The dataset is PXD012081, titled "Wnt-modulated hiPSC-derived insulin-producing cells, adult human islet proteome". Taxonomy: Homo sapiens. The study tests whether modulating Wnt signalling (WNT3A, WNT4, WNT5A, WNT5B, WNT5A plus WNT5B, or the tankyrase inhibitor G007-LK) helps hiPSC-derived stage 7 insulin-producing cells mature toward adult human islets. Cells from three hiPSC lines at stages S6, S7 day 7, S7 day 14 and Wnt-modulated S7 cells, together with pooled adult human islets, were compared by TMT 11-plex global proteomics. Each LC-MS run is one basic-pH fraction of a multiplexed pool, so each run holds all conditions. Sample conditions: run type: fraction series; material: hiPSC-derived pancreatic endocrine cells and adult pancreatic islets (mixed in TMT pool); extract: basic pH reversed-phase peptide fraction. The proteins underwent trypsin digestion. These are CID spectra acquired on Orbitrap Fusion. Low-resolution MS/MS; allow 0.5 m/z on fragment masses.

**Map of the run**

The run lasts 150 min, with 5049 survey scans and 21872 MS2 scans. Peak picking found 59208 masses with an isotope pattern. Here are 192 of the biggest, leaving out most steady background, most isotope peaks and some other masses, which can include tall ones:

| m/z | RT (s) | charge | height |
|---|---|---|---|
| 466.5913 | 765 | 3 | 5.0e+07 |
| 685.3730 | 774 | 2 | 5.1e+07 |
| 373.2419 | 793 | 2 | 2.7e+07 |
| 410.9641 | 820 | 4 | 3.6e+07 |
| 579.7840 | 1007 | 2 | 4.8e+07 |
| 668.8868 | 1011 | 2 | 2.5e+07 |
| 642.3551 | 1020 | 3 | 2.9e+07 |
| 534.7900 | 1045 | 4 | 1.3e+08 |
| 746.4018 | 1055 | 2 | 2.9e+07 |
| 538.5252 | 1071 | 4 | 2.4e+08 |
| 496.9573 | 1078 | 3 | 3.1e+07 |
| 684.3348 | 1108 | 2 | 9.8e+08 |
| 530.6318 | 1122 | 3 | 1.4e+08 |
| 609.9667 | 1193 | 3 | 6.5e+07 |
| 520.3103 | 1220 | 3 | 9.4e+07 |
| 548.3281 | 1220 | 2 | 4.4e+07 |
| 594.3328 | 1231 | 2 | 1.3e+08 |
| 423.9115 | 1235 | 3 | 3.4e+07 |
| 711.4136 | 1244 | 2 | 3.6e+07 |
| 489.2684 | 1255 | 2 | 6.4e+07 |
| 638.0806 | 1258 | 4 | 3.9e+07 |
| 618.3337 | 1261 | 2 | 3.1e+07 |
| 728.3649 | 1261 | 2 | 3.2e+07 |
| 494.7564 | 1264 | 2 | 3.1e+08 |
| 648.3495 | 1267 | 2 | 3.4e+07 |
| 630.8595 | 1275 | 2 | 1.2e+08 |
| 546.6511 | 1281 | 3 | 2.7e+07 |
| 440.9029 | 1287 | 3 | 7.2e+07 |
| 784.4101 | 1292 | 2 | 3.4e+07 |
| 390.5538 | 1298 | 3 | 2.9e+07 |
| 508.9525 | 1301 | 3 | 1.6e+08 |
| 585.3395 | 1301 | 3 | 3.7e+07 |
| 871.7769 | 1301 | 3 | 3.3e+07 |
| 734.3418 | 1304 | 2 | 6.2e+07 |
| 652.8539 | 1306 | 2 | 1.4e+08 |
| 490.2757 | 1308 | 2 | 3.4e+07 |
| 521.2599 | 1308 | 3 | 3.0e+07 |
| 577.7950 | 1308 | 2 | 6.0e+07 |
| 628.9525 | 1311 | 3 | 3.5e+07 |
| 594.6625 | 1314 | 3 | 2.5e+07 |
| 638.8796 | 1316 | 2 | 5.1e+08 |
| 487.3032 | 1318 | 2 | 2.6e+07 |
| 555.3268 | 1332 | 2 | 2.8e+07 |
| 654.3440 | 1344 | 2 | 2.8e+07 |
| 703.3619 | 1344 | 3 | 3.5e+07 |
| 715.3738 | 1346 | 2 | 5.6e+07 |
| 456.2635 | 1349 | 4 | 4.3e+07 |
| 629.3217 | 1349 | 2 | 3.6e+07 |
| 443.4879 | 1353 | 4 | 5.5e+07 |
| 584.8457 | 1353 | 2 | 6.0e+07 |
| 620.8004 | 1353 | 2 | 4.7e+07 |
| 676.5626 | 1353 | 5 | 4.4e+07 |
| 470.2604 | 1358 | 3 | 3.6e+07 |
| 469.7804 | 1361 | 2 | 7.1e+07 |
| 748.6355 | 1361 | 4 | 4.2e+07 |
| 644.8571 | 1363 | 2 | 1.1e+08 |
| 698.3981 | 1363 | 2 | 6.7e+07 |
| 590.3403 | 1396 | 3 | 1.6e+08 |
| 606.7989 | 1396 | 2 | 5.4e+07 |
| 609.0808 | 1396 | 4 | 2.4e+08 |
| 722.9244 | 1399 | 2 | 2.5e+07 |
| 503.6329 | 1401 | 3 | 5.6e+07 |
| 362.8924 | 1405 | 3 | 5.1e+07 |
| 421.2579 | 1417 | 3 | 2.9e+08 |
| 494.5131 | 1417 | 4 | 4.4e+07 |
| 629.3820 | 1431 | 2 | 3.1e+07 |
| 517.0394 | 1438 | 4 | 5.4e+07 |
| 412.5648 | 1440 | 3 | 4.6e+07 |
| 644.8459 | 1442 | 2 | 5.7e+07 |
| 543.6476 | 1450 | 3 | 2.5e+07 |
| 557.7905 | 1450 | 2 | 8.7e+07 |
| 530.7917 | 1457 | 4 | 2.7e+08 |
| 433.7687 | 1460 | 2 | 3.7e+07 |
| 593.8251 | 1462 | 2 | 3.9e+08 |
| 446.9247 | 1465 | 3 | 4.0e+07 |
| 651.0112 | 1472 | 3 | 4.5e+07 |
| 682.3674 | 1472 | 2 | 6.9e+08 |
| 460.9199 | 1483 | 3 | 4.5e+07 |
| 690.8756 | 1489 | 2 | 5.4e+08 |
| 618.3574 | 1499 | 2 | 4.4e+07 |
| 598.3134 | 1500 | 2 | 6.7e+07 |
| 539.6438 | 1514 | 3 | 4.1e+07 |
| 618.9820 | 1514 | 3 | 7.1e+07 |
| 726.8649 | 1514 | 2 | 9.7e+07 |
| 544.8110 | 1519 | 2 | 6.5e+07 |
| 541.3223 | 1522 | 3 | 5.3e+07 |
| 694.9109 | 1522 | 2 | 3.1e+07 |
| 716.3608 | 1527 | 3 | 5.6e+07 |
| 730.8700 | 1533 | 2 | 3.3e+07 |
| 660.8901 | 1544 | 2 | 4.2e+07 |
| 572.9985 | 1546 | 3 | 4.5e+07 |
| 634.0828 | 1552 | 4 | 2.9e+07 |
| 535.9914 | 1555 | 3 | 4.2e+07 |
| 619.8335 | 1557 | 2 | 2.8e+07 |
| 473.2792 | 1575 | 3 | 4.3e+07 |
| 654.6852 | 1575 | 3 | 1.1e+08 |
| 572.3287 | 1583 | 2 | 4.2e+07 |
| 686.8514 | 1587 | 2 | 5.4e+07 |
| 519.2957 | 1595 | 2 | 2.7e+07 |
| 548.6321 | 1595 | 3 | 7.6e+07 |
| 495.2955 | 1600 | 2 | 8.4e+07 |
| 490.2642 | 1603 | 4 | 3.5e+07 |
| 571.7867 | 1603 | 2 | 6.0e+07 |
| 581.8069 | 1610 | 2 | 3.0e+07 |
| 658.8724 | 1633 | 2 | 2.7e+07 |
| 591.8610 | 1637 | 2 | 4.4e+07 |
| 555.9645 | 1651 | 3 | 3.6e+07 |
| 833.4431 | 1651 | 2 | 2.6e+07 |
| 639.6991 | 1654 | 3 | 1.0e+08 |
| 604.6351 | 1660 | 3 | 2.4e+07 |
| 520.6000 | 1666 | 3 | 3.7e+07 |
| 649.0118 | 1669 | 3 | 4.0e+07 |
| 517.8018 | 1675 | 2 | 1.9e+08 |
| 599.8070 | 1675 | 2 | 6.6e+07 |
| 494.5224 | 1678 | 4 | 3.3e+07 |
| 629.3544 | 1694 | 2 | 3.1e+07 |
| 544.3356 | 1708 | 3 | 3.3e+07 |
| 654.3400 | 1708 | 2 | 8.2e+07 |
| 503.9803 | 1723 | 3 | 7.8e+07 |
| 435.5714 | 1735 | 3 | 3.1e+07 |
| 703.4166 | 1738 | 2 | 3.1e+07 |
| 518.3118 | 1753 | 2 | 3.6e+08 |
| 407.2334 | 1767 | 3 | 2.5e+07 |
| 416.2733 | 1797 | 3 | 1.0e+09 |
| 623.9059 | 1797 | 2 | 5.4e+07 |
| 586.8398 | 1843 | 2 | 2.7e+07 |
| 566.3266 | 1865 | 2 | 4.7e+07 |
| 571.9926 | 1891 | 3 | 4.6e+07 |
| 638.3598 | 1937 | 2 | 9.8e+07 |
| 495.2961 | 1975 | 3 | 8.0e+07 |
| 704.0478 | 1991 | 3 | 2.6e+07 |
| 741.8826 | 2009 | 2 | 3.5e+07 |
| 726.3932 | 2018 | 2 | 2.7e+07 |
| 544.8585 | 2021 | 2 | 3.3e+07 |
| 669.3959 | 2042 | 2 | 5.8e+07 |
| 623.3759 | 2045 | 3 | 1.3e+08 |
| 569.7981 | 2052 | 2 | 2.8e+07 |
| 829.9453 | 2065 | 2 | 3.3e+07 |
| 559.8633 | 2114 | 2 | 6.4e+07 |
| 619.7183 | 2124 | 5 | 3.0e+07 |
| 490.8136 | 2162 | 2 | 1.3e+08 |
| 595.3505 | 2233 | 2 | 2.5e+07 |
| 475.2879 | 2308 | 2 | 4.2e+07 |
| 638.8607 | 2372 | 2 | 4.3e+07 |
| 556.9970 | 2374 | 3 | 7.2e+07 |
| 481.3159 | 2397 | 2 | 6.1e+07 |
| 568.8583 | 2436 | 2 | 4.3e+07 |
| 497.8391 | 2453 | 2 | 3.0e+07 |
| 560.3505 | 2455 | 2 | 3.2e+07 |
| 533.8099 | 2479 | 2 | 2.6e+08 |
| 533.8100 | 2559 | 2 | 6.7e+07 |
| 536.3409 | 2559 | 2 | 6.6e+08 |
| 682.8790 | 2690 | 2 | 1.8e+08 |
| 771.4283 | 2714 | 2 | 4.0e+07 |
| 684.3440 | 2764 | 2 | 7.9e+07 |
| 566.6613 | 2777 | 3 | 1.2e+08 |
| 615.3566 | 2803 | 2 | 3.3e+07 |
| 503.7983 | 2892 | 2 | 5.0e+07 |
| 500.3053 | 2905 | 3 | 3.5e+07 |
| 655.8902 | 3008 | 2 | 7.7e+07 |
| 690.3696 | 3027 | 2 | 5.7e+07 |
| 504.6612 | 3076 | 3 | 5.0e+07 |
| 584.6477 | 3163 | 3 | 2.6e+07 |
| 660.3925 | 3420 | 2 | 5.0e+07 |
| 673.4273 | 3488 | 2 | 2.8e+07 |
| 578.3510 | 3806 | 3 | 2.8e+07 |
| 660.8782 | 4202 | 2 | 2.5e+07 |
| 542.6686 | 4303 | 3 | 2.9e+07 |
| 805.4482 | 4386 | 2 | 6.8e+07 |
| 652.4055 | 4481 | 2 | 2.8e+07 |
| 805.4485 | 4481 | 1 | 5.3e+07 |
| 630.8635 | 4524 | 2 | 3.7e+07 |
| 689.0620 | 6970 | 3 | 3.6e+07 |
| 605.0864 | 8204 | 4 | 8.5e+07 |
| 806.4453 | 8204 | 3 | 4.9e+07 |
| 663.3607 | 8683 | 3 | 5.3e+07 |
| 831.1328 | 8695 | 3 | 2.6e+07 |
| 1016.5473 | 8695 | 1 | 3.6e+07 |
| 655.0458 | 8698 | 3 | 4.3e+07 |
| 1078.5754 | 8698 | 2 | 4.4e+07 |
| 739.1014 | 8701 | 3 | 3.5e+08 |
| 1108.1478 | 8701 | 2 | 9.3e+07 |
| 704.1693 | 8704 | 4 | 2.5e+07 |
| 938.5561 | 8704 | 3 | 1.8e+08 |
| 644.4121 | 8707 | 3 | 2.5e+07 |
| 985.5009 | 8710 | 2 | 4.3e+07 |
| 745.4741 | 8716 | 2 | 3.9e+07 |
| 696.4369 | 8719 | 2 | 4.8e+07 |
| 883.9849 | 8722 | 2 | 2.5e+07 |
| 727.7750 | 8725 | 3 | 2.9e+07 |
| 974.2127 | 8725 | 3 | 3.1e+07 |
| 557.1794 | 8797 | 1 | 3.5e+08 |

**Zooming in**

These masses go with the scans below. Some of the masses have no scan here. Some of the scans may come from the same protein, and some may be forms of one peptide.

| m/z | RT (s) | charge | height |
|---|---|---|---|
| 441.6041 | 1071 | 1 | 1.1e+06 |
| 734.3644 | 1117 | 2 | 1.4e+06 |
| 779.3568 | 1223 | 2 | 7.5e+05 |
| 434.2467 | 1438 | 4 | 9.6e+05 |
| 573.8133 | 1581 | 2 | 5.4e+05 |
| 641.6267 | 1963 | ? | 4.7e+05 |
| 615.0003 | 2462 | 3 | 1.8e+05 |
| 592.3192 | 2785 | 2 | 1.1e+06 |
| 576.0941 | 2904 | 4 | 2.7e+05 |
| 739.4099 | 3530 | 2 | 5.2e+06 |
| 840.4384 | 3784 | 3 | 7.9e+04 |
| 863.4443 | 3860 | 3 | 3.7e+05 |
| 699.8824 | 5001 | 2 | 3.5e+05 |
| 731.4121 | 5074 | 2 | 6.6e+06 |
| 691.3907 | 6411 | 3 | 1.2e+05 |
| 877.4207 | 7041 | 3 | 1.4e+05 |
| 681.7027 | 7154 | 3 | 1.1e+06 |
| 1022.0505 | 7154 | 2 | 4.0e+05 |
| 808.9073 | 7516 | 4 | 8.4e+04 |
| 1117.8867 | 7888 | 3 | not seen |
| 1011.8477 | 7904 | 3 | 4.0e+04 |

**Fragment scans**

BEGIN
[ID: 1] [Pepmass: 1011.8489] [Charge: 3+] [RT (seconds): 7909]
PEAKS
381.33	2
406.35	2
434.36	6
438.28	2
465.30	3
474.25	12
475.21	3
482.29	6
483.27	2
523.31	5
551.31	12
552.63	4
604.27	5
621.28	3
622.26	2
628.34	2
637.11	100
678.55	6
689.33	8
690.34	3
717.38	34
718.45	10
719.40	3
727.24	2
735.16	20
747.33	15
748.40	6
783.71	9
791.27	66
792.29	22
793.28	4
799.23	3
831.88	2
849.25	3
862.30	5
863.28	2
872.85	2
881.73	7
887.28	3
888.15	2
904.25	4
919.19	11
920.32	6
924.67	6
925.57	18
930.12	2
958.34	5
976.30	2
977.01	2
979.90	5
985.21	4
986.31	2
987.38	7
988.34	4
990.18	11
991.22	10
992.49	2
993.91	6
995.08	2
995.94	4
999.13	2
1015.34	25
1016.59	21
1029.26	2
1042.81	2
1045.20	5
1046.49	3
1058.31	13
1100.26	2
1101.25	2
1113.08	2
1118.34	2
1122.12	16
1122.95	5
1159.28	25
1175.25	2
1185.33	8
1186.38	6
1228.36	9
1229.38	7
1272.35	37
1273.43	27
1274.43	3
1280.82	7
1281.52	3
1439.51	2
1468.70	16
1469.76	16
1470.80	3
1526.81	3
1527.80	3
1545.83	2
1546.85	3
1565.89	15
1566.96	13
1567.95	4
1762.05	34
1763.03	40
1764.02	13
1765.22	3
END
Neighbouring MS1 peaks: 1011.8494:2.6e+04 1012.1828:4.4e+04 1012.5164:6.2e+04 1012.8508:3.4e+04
Hits: {"(tmt)-GFP(ox)GLP(ox)GQP(ox)GPP(ox)GLPVPGQAGAP(ox)GFP(ox)GER": "65%", "(tmt)-GFP(ox)GLP(ox)GQP(ox)GP(ox)PGLPVPGQAGAP(ox)GFP(ox)GER": "5%"}
Same sequence; the site is what is uncertain.
Protein: Collagen alpha-1(IV) chain (COL4A1, P02462), if the peptide is right
Assigned peaks (best match):
ion	m/z
y(4)	474.25
y(5)	621.28
y(7)	791.27
y(8)	862.30
y(9)	919.19
y(10)	990.18
y(11)	1118.34
y(13)	1272.35
y(13)^2	637.11
y(15)	1468.70
y(15)^2	735.16
y(24)^2	1159.28
b(2)	434.36
b(5)	717.38
b(7)	887.28
b(8)	1015.34
b(10)	1185.33
b(14)	1565.89
b(14)^2	783.71
b(16)	1762.05
b(17)^2	930.12
b(20)^2	1058.31
b(22)^2	1122.12
b(25)^2	1280.82
a(2)	406.35
a(5)	689.33
y(4) isotope	475.21
b(5) isotope	718.45
y(7) isotope	792.29
y(8) isotope	863.28
b(7) isotope	888.15
y(9) isotope	920.32
b(10) isotope	1186.38
y(13) isotope	1273.43
y(15) isotope	1469.76
b(14) isotope	1566.96
b(16) isotope	1763.03

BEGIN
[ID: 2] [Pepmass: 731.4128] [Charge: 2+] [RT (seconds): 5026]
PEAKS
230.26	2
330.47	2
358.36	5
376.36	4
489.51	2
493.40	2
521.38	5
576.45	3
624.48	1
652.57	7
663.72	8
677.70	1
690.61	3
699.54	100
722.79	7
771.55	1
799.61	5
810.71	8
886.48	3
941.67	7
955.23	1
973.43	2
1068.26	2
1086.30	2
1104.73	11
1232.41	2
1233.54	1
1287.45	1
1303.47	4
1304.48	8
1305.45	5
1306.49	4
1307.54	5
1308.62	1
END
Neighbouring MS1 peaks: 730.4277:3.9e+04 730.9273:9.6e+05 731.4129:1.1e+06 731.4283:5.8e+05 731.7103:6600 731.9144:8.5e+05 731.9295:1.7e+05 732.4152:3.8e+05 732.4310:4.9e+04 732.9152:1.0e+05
Hits: {"(tmt)-QYMFSSLK(tmt)": "99%"}
Protein: X-ray repair cross-complementing protein 5 (XRCC5, P13010)
Assigned peaks:
ion	m/z
y(1)	376.36
y(2)	489.51
y(3)	576.45
y(4)	663.72
y(5)	810.71
y(6)	941.67
y(7)	1104.73
b(2)	521.38
b(3)	652.57
b(4)	799.61
b(5)	886.48
b(6)	973.43
a(2)	493.40
a(3)	624.48

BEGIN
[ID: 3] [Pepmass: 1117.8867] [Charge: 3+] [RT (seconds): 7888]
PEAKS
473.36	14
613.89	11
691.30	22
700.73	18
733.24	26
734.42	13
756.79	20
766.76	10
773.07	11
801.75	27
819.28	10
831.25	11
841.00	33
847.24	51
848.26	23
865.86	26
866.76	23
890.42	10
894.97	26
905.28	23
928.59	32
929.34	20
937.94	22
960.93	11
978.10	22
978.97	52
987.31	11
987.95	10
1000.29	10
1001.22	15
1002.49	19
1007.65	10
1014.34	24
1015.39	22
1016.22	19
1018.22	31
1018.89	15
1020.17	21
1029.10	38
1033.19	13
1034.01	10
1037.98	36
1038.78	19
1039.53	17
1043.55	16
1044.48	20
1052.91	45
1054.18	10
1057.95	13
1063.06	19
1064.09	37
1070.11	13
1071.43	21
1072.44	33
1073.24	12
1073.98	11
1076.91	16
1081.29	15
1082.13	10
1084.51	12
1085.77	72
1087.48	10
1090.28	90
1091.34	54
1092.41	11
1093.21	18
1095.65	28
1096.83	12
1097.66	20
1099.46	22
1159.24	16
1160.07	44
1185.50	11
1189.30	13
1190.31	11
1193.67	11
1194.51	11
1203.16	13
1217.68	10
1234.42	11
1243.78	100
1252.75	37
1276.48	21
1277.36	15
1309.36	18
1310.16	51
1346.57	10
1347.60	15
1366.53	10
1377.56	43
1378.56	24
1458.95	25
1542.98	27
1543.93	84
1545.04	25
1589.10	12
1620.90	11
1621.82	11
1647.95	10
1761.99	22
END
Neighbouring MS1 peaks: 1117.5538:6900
Hits: {"(tmt)-TEQGGAHFSVSSLAEGSVTSVGSVNPAENFR with an M+1 precursor": "85%"}
Protein: X-ray repair cross-complementing protein 5 (XRCC5, P13010)
Assigned peaks:
ion	m/z
y(6)	733.24
y(7)	847.24
y(10)	1090.28
y(11)	1189.30
y(12)	1276.48
y(13)	1377.56
y(30)^3	1007.65
b(15)^2	865.86
b(17)^2	937.94
b(18)^2	987.31
b(19)^2	1037.98
b(22)^2	1160.07
b(23)^2	1203.16
b(24)^2	1252.75
b(19)-18^2	1029.10
b(20)-18^2 or y(10)-18	1072.44
b(24)-18^2 or b(10)	1243.78
y(6) isotope	734.42
y(7) isotope	848.26
y(10) isotope	1091.34
y(11) isotope	1190.31
y(12) isotope	1277.36
y(13) isotope	1378.56

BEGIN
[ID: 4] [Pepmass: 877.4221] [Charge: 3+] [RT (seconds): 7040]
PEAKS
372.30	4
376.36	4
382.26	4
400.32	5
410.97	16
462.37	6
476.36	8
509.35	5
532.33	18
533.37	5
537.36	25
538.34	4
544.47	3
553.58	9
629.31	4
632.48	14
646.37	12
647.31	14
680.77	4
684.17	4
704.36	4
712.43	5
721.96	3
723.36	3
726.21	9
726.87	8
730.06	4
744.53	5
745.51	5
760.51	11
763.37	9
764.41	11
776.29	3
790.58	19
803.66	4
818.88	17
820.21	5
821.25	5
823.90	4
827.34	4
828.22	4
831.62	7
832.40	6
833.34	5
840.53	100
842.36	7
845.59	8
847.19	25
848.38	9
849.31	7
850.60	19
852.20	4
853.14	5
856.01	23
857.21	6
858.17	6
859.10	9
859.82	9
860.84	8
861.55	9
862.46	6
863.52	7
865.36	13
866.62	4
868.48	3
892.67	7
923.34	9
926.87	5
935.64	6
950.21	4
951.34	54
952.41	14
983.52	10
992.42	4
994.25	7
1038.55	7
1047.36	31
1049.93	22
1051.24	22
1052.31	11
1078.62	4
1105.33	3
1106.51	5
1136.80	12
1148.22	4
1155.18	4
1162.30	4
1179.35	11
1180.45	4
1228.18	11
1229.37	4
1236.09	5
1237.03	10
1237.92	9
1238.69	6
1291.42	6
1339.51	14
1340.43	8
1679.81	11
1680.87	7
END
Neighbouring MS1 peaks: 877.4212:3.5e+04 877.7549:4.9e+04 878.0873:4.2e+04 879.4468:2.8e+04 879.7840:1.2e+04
Hits: {"(tmt)-GIHPEGMPGWC(cam)QGFSLDGGSGVR": "99%"}
Protein: Intermembrane lipid transfer protein VPS13D (VPS13D, Q5THJ4)
Assigned peaks:
ion	m/z
y(6)	532.33
y(7)	647.31
y(8)	760.51
y(9)	847.19
y(13)	1339.51
y(16)	1679.81
y(16)^2	840.53
y(20)^2	1047.36
b(3)	537.36
b(6)^2	410.97
b(7)	951.34
b(7)^2	476.36
b(9)^2	553.58
b(10)^2	646.37
b(11)^2	726.21
b(12)^2	790.58
b(13)^2	818.88
b(17)^2	1049.93
b(18)^2	1078.62
y(7)-18	629.31
b(16)-18^2	983.52
a(2)	372.30
a(3)	509.35
b(5) or y(14)^2	763.37
b(21)^2 or y(12)	1179.35
y(6) isotope	533.37
b(3) isotope	538.34
y(9) isotope	848.38
b(7) isotope	952.41
y(13) isotope	1340.43
y(16) isotope	1680.87

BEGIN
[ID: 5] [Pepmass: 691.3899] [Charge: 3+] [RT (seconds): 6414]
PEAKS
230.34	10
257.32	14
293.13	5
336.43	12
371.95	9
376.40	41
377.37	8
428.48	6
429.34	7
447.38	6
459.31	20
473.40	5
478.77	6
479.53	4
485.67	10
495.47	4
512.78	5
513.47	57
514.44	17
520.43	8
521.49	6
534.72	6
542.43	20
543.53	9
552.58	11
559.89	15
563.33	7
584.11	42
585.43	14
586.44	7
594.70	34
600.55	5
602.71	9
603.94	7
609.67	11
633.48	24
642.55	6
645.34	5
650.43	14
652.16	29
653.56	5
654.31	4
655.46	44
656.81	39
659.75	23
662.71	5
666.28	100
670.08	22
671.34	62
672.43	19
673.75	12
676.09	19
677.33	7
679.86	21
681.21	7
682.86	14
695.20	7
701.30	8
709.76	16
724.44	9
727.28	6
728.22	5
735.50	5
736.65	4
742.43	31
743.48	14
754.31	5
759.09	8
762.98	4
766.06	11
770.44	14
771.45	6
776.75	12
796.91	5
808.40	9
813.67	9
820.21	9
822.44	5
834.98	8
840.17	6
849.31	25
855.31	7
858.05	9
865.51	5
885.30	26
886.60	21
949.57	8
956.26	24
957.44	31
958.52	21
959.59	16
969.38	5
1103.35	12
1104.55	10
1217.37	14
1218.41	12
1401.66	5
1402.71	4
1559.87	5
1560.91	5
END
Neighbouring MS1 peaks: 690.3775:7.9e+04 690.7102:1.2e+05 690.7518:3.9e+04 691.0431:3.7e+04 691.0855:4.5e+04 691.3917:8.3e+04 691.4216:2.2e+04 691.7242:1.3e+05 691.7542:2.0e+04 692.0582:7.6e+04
Hits: {"(tmt)-AQIIN(deam)DAFNLASAHK(tmt)": "98%"}
Protein: Aminopeptidase N (ANPEP, P15144)
Assigned peaks:
ion	m/z
y(1)	376.40
y(2)	513.47
y(2)^2	257.32
y(3)	584.11
y(4)	671.34
y(4)^2	336.43
y(5)	742.43
y(5)^2	371.95
y(6)^2	428.48
y(7)	969.38
y(7)^2	485.67
y(9)^2	594.70
y(10)^2	652.16
y(11)^2	709.76
y(11)^3	473.40
y(12)^2	766.06
y(13)^2	822.44
y(14)^2	886.60
b(2)	429.34
b(3)	542.43
b(4)	655.46
b(5)	770.44
b(6)	885.30
b(7)^2	478.77
b(8)^2	552.58
b(9)^2	609.67
b(10)^2	666.28
b(11)	1401.66
b(11)^2	701.30
b(13)	1559.87
b(14)^2	849.31
y(5)-18	724.44
y(13)-18^2	813.67
b(10)-18^2	656.81
y(9)-18^2 or y(14)-18^3	585.43
y(1) isotope	377.37
b(3) isotope	543.53
y(4) isotope	672.43
y(5) isotope	743.48
b(11) isotope	1402.71
b(13) isotope	1560.91

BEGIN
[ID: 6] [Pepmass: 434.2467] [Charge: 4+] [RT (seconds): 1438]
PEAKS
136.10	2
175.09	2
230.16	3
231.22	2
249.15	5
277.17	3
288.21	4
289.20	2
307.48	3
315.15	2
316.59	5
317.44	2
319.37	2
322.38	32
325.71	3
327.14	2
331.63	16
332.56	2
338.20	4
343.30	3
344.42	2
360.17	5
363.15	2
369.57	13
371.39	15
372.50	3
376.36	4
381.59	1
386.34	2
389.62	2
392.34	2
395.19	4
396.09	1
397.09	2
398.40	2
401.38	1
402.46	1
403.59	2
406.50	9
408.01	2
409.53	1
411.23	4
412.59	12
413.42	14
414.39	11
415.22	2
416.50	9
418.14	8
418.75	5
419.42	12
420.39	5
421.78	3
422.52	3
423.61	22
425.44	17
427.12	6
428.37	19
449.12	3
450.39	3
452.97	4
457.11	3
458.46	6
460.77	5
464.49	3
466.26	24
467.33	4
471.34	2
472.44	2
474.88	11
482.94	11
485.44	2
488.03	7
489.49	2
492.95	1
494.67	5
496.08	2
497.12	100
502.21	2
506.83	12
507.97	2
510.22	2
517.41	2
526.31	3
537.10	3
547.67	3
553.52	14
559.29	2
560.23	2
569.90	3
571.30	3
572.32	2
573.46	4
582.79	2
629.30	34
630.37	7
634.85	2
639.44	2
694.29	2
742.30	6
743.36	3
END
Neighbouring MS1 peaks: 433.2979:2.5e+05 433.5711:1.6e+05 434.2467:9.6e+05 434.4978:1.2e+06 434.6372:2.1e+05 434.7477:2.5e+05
Hits: {"(tmt)-RPITGTHLYQYR": "99%"}
Protein: StAR-related lipid transfer protein 7, mitochondrial (STARD7, Q9NQZ5)
Assigned peaks:
ion	m/z
y(1)	175.09
y(2)	338.20
y(4)	629.30
y(5)	742.30
b(6)^2	428.37
b(7)^2	497.12
b(7)^3	331.63
b(8)^2	553.52
b(8)^3	369.57
b(9)^3	423.61
b(6)-18^2	419.42
immonium Y	136.10
y(4) isotope	630.37
y(5) isotope	743.36

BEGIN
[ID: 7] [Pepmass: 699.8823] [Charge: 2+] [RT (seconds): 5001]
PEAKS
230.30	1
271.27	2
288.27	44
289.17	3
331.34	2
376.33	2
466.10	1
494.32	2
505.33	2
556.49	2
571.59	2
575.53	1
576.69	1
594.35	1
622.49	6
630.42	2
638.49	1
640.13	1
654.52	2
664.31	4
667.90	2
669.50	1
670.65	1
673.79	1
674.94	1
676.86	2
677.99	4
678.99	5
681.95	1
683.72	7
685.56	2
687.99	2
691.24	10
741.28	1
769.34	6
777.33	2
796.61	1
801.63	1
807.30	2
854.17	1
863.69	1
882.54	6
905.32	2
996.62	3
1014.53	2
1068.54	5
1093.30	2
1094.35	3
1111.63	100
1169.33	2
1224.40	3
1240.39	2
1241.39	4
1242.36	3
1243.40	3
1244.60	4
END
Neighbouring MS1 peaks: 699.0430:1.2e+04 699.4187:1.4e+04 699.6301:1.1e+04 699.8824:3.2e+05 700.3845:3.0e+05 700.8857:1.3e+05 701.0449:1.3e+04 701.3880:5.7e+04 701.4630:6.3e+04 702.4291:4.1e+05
Hits: {"(tmt)-TYQFLNDIR": "99%"}
Protein: Ribosomal RNA processing protein 36 homolog (RRP36, Q96EU6)
Assigned peaks:
ion	m/z
y(2)	288.27
y(6)	777.33
y(8)	1068.54
b(2)	494.32
b(3)	622.49
b(4)	769.34
b(5)	882.54
b(6)	996.62
b(7)	1111.63
y(2)-17	271.27
prec-18^2	691.24

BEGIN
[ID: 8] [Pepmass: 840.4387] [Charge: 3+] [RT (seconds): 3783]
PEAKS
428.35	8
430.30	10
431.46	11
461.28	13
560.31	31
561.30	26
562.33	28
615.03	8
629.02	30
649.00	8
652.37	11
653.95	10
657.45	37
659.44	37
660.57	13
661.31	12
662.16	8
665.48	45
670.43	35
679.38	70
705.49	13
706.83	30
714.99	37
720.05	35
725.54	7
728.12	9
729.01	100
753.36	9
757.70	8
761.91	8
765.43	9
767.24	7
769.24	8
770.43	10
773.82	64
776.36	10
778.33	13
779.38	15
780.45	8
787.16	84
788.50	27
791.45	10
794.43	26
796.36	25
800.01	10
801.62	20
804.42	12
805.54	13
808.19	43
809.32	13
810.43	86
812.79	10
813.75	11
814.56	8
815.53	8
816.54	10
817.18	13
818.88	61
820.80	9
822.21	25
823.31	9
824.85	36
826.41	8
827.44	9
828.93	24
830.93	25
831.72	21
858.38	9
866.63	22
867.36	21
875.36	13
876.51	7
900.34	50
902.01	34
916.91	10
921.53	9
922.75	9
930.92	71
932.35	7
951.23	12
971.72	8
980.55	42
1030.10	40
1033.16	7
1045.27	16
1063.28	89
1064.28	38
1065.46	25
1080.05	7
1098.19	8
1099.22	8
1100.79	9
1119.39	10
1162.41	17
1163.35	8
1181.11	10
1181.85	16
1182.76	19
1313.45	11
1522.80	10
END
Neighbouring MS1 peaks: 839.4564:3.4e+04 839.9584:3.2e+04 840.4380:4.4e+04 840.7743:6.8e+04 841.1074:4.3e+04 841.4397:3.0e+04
Hits: {"(tmt)-RGPSGC(cam)SGGPNTVYLQVVAAGSR": "99%"}
Protein: Zinc phosphodiesterase ELAC protein 2 (ELAC2, Q9BQ52)
Assigned peaks:
ion	m/z
y(5)	461.28
y(6)	560.31
y(7)	659.44
y(8)	787.16
y(9)	900.34
y(10)	1063.28
y(11)	1162.41
b(9)	1045.27
b(11)^2	629.02
b(12)^2	679.38
b(13)^2	729.01
b(14)^2	810.43
b(15)^2	866.63
b(16)^2	930.92
b(17)^2	980.55
b(18)^2	1030.10
b(20)^2	1100.79
y(8)-18	769.24
y(7) isotope	660.57
y(10) isotope	1064.28
y(11) isotope	1163.35

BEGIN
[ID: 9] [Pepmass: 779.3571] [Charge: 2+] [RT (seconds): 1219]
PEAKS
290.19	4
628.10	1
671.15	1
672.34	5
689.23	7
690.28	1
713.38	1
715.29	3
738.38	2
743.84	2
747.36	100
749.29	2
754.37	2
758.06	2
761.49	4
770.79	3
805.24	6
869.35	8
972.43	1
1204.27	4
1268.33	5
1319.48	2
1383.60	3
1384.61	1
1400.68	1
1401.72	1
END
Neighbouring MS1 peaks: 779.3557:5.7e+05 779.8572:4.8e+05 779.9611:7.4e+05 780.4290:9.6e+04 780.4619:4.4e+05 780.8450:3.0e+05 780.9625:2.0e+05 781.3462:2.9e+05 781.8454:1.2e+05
Hits: {"(tmt)-M(ox)FTEDQGVDDR": "90%"}
Protein: Nuclear autoantigen Sp-100 (SP100, P23497)
Assigned peaks:
ion	m/z
y(2)	290.19
y(6)	689.23
b(4)	754.37
b(5)	869.35
b(10)	1383.60
y(6)-17	672.34
y(6) isotope	690.28
b(10) isotope	1384.61

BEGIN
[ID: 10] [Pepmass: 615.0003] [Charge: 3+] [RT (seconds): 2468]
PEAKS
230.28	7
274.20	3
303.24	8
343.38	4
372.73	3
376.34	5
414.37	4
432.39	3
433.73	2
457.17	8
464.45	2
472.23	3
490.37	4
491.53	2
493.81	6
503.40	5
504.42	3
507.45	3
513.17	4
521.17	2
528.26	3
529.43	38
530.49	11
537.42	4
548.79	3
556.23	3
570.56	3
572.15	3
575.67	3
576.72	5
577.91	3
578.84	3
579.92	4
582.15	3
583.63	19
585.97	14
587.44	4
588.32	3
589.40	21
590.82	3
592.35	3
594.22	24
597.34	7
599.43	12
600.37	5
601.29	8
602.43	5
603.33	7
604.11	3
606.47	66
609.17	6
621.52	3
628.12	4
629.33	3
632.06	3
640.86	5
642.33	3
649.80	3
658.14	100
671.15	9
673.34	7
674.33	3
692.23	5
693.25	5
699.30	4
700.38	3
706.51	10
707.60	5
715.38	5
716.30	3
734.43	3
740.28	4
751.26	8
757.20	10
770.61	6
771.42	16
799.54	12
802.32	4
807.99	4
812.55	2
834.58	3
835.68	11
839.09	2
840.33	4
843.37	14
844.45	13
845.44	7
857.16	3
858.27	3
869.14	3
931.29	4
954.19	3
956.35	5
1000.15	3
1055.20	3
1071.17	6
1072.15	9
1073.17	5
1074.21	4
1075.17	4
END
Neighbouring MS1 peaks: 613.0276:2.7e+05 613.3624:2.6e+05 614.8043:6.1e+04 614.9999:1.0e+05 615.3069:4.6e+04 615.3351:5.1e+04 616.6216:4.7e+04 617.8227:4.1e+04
Hits: {"(tmt)-LAN(deam)GLGREEAVAEGAR": "95%"}
Protein: Interferon regulatory factor 2-binding protein 1 (IRF2BP1, Q8IU81)
Assigned peaks:
ion	m/z
y(3)	303.24
y(5)	503.40
y(7)	673.34
y(13)^2	658.14
b(1)	343.38
b(3)	529.43
b(9)^2	585.97
b(11)^2	671.15
b(14)^2	799.54
b(12)^2 or y(14)-18^2	706.51
b(3) isotope	530.49
y(7) isotope	674.33

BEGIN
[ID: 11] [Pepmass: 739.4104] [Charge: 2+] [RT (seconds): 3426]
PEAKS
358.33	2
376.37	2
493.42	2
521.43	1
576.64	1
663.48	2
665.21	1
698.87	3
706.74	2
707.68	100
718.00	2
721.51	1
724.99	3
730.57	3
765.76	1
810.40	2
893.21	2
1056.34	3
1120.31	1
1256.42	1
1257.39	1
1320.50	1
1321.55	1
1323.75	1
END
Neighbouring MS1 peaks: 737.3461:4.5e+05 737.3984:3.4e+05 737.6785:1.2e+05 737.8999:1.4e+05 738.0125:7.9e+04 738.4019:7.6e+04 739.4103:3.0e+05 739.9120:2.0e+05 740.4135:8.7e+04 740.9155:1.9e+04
Hits: {"(tmt)-QYM(ox)FSSLK(tmt)": "90%"}
Protein: X-ray repair cross-complementing protein 5 (XRCC5, P13010)
Assigned peaks:
ion	m/z
y(1)	376.37
prec-18^2	730.57

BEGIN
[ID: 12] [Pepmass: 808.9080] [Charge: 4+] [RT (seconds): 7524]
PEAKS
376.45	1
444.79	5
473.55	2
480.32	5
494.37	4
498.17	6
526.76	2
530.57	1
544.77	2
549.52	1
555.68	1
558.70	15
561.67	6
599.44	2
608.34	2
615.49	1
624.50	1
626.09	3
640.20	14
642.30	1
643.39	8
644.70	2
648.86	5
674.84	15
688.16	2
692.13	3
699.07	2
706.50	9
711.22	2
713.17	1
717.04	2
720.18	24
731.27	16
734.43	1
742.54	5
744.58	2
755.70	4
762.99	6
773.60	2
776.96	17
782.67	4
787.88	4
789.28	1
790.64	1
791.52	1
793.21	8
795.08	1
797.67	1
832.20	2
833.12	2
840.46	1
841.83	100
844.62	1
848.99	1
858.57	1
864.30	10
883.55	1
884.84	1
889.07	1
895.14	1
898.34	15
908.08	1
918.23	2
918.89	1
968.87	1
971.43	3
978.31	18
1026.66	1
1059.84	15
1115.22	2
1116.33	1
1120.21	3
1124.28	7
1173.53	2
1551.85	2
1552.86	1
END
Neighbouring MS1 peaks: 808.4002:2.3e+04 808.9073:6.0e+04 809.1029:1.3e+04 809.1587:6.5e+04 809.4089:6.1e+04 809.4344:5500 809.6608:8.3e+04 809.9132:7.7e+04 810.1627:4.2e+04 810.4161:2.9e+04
Hits: {"(tmt)-LHYPM(ox)VEYC(cam)IPTTSGEDVRDFTK(tmt)": "99%"}
Protein: Utrophin (UTRN, P46939)
Assigned peaks:
ion	m/z
y(10)^2	692.13
y(11)^2	742.54
y(12)^2	793.21
y(13)^2	841.83
y(14)^2	898.34
y(15)^2	978.31
y(16)^2	1059.84
y(17)^2	1124.28
y(20)^3	864.30
b(2)	480.32
b(3)	643.39
b(7)^2	558.70
b(8)^2	640.20
b(9)^2	720.18
b(17)^2	1120.21
y(17)-18^2	1115.22

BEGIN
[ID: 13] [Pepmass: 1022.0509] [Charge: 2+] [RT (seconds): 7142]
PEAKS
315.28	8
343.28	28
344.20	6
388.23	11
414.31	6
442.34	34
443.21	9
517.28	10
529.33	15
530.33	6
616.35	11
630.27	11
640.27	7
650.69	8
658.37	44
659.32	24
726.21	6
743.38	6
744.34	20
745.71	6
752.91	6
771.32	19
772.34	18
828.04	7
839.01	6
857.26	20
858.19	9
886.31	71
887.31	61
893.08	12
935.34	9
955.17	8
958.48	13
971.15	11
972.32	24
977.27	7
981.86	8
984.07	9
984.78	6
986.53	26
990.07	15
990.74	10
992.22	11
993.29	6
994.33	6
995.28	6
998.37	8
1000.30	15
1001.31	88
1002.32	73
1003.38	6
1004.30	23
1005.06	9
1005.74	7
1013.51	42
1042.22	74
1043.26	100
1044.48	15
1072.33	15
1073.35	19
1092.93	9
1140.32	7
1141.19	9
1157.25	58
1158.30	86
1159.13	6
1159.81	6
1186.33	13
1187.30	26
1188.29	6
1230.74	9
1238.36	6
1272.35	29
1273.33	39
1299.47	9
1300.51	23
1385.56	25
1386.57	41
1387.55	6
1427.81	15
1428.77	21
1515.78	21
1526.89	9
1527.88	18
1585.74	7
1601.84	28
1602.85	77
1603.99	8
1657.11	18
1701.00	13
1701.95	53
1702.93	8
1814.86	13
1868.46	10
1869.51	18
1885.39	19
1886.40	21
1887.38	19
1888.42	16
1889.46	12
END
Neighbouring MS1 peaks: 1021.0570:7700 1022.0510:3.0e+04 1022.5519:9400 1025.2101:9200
Hits: {"(tmt)-LVSELDDANLQVENVR": "99%"}
Protein: Utrophin (UTRN, P46939)
Assigned peaks:
ion	m/z
y(3)	388.23
y(4)	517.28
y(5)	616.35
y(6)	744.34
y(7)	857.26
y(8)	971.15
y(9)	1042.22
y(10)	1157.25
y(11)	1272.35
y(12)	1385.56
y(14)	1601.84
b(1)	343.28
b(2)	442.34
b(3)	529.33
b(4)	658.37
b(5)	771.32
b(6)	886.31
b(7)	1001.31
b(8)	1072.33
b(9)	1186.33
b(10)	1299.47
y(6)-18	726.21
y(10)-17	1140.32
b(4)-18	640.27
a(1)	315.28
a(2)	414.31
a(4)	630.27
a(5)	743.38
b(2) isotope	443.21
b(3) isotope	530.33
b(4) isotope	659.32
y(7) isotope	858.19

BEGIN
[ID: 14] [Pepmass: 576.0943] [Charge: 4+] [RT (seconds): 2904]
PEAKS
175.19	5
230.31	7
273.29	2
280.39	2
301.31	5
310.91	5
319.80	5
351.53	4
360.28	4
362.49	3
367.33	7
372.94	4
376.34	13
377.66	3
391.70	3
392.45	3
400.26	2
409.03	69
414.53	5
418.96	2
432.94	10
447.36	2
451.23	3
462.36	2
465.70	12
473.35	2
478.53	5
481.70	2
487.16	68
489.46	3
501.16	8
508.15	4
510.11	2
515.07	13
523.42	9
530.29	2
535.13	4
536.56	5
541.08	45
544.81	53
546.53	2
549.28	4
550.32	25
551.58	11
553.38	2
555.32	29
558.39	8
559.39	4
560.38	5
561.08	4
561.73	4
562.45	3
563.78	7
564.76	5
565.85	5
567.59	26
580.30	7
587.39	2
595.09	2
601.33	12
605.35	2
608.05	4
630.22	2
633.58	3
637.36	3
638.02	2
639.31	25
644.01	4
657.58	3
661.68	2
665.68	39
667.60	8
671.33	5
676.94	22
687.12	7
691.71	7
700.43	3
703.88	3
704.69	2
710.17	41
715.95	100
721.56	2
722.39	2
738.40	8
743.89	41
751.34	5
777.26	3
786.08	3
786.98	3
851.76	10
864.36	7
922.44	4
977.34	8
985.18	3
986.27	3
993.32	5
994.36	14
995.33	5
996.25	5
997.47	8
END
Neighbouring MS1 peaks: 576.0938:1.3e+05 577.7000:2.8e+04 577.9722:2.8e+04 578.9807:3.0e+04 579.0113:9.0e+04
Hits: {"(tmt)-K(tmt)NDLVDADNK(tmt)NLVR": "90%"}
Protein: Eukaryotic translation initiation factor 2D (EIF2D, P41214)
Assigned peaks:
ion	m/z
y(1)	175.19
y(6)^2	487.16
y(7)^2	544.81
y(11)^2	743.89
b(1)	587.39
b(3)^2	409.03
b(4)^2	465.70
b(5)^2	515.07
b(8)^2	665.68
b(10)^3	601.33
b(11)^3	639.31
b(12)^3	676.94
b(13)^3	710.17

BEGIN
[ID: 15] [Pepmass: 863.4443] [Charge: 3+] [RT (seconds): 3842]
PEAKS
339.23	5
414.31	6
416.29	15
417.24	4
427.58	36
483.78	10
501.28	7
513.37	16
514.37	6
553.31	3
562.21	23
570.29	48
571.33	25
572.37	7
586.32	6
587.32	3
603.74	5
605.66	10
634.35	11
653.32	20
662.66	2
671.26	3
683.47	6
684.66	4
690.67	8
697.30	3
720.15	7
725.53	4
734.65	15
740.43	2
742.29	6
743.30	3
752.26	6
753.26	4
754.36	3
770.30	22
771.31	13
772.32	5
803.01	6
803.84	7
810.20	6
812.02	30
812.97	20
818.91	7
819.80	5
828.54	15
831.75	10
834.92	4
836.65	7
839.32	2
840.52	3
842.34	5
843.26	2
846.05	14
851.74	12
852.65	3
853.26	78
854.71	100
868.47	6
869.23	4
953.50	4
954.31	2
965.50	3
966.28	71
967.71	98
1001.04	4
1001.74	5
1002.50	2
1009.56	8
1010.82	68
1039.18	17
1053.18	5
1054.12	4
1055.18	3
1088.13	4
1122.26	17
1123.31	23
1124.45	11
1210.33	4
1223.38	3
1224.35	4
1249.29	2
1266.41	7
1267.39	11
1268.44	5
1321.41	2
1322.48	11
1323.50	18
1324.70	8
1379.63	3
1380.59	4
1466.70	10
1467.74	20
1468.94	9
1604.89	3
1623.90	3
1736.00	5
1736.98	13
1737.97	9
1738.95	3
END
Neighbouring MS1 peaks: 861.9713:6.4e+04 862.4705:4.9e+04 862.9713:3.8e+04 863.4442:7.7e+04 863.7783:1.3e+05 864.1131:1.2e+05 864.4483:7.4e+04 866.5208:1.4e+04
Hits: {"(tmt)-GEP(ox)GPP(ox)GLP(ox)GSVGSP(ox)GVP(ox)GIGPP(ox)GAR": "60%", "(tmt)-GEP(ox)GP(ox)P(ox)GLPGSVGSP(ox)GVP(ox)GIGPP(ox)GAR": "5%"}
Same sequence; the site is what is uncertain.
Protein: Collagen alpha-1(IV) chain (COL4A1, P02462), if the peptide is right
Assigned peaks (best match):
ion	m/z
y(5)	513.37
y(6)	570.29
y(8)	740.43
y(11)	1009.56
y(12)^2	562.21
y(13)^2	605.66
y(18)^2	812.02
b(4)	586.32
b(8)	966.28
b(8)^2	483.78
b(12)	1322.48
b(13)	1379.63
b(14)	1466.70
b(16)^2	818.91
a(3)	501.28
y(4) or b(2)	416.29
y(9)^2 or b(7)^2	427.58
y(9) or b(7)	853.26
y(5) isotope	514.37
b(4) isotope	587.32

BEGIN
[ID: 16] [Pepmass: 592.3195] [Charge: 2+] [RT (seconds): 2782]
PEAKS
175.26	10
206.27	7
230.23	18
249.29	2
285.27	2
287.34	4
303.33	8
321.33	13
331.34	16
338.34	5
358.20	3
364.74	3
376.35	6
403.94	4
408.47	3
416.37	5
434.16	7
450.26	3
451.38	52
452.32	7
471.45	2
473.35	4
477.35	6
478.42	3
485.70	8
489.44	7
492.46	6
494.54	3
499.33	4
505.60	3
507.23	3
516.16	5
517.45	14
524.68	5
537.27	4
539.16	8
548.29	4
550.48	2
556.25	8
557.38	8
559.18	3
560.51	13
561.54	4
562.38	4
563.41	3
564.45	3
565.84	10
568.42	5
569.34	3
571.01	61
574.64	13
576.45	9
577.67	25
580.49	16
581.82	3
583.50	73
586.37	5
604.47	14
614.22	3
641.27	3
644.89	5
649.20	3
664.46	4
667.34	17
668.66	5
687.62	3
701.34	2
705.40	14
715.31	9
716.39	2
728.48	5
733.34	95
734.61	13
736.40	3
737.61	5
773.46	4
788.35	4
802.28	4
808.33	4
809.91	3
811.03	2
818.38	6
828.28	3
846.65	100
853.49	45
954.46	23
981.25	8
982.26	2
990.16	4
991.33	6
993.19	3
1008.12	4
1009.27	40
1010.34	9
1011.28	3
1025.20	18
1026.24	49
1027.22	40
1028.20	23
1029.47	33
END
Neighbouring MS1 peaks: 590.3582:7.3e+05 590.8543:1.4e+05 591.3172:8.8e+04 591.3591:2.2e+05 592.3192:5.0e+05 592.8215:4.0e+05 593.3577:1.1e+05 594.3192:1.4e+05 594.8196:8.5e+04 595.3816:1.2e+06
Hits: {"(tmt)-TWSELYR": "99%"}
Protein: Telomere-associated protein RIF1 (RIF1, Q5UIP0)
Assigned peaks:
ion	m/z
y(1)	175.26
y(2)	338.34
y(3)	451.38
y(4)	580.49
y(5)	667.34
y(6)	853.49
b(1)	331.34
b(2)	517.45
b(3)	604.47
b(4)	733.34
b(5)	846.65
y(2)-17	321.33
y(4)-18	562.38
b(2)-18	499.33
b(3)-18	586.37
a(1)	303.33
a(2)	489.44
a(3)	576.45
prec-18^2	583.50
y(3) isotope	452.32

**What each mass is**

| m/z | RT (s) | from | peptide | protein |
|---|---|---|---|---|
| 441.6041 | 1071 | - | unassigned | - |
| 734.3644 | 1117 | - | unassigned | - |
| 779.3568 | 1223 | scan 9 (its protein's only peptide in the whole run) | (tmt)-M(ox)FTEDQGVDDR | SP100 (rests on one peptide) |
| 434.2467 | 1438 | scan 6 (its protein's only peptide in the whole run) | (tmt)-RPITGTHLYQYR | STARD7 (rests on one peptide) |
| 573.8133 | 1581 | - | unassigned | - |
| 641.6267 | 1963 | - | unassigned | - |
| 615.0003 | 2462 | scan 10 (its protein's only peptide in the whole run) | (tmt)-LAN(deam)GLGREEAVAEGAR | IRF2BP1 (rests on one peptide) |
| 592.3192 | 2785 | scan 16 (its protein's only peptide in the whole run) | (tmt)-TWSELYR | RIF1 (rests on one peptide) |
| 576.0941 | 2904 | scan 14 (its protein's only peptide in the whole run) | (tmt)-K(tmt)NDLVDADNK(tmt)NLVR | EIF2D (rests on one peptide) |
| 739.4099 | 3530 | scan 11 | (tmt)-QYM(ox)FSSLK(tmt) | XRCC5 |
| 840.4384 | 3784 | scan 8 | (tmt)-RGPSGC(cam)SGGPNTVYLQVVAAGSR | ELAC2 |
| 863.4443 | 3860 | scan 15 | (tmt)-GEP(ox)GPP(ox)GLP(ox)GSVGSP(ox)GVP(ox)GIGPP(ox)GAR (uncertain) | COL4A1, if the peptide is right |
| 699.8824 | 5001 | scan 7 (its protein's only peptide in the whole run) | (tmt)-TYQFLNDIR | RRP36 (rests on one peptide) |
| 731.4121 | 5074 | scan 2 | (tmt)-QYMFSSLK(tmt) | XRCC5 |
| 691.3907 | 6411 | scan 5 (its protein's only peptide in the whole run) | (tmt)-AQIIN(deam)DAFNLASAHK(tmt) | ANPEP (rests on one peptide) |
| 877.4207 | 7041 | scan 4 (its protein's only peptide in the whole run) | (tmt)-GIHPEGMPGWC(cam)QGFSLDGGSGVR | VPS13D (rests on one peptide) |
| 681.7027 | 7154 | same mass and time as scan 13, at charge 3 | (tmt)-LVSELDDANLQVENVR | UTRN |
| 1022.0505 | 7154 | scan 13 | (tmt)-LVSELDDANLQVENVR | UTRN |
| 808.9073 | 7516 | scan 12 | (tmt)-LHYPM(ox)VEYC(cam)IPTTSGEDVRDFTK(tmt) | UTRN |
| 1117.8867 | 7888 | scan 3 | (tmt)-TEQGGAHFSVSSLAEGSVTSVGSVNPAENFR with an M+1 precursor | XRCC5 |
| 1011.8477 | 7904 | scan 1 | (tmt)-GFP(ox)GLP(ox)GQP(ox)GPP(ox)GLPVPGQAGAP(ox)GFP(ox)GER (uncertain) | COL4A1, if the peptide is right |

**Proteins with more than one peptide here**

- Scans 2, 3 and 11: 2 peptides of X-ray repair cross-complementing protein 5 (XRCC5, P13010). These scans cover residues 432-439 and 569-599 of its 732 residues.
- Scans 12 and 13: 2 peptides of Utrophin (UTRN, P46939). These scans cover residues 1693-1708 and 3109-3131 of its 3433 residues.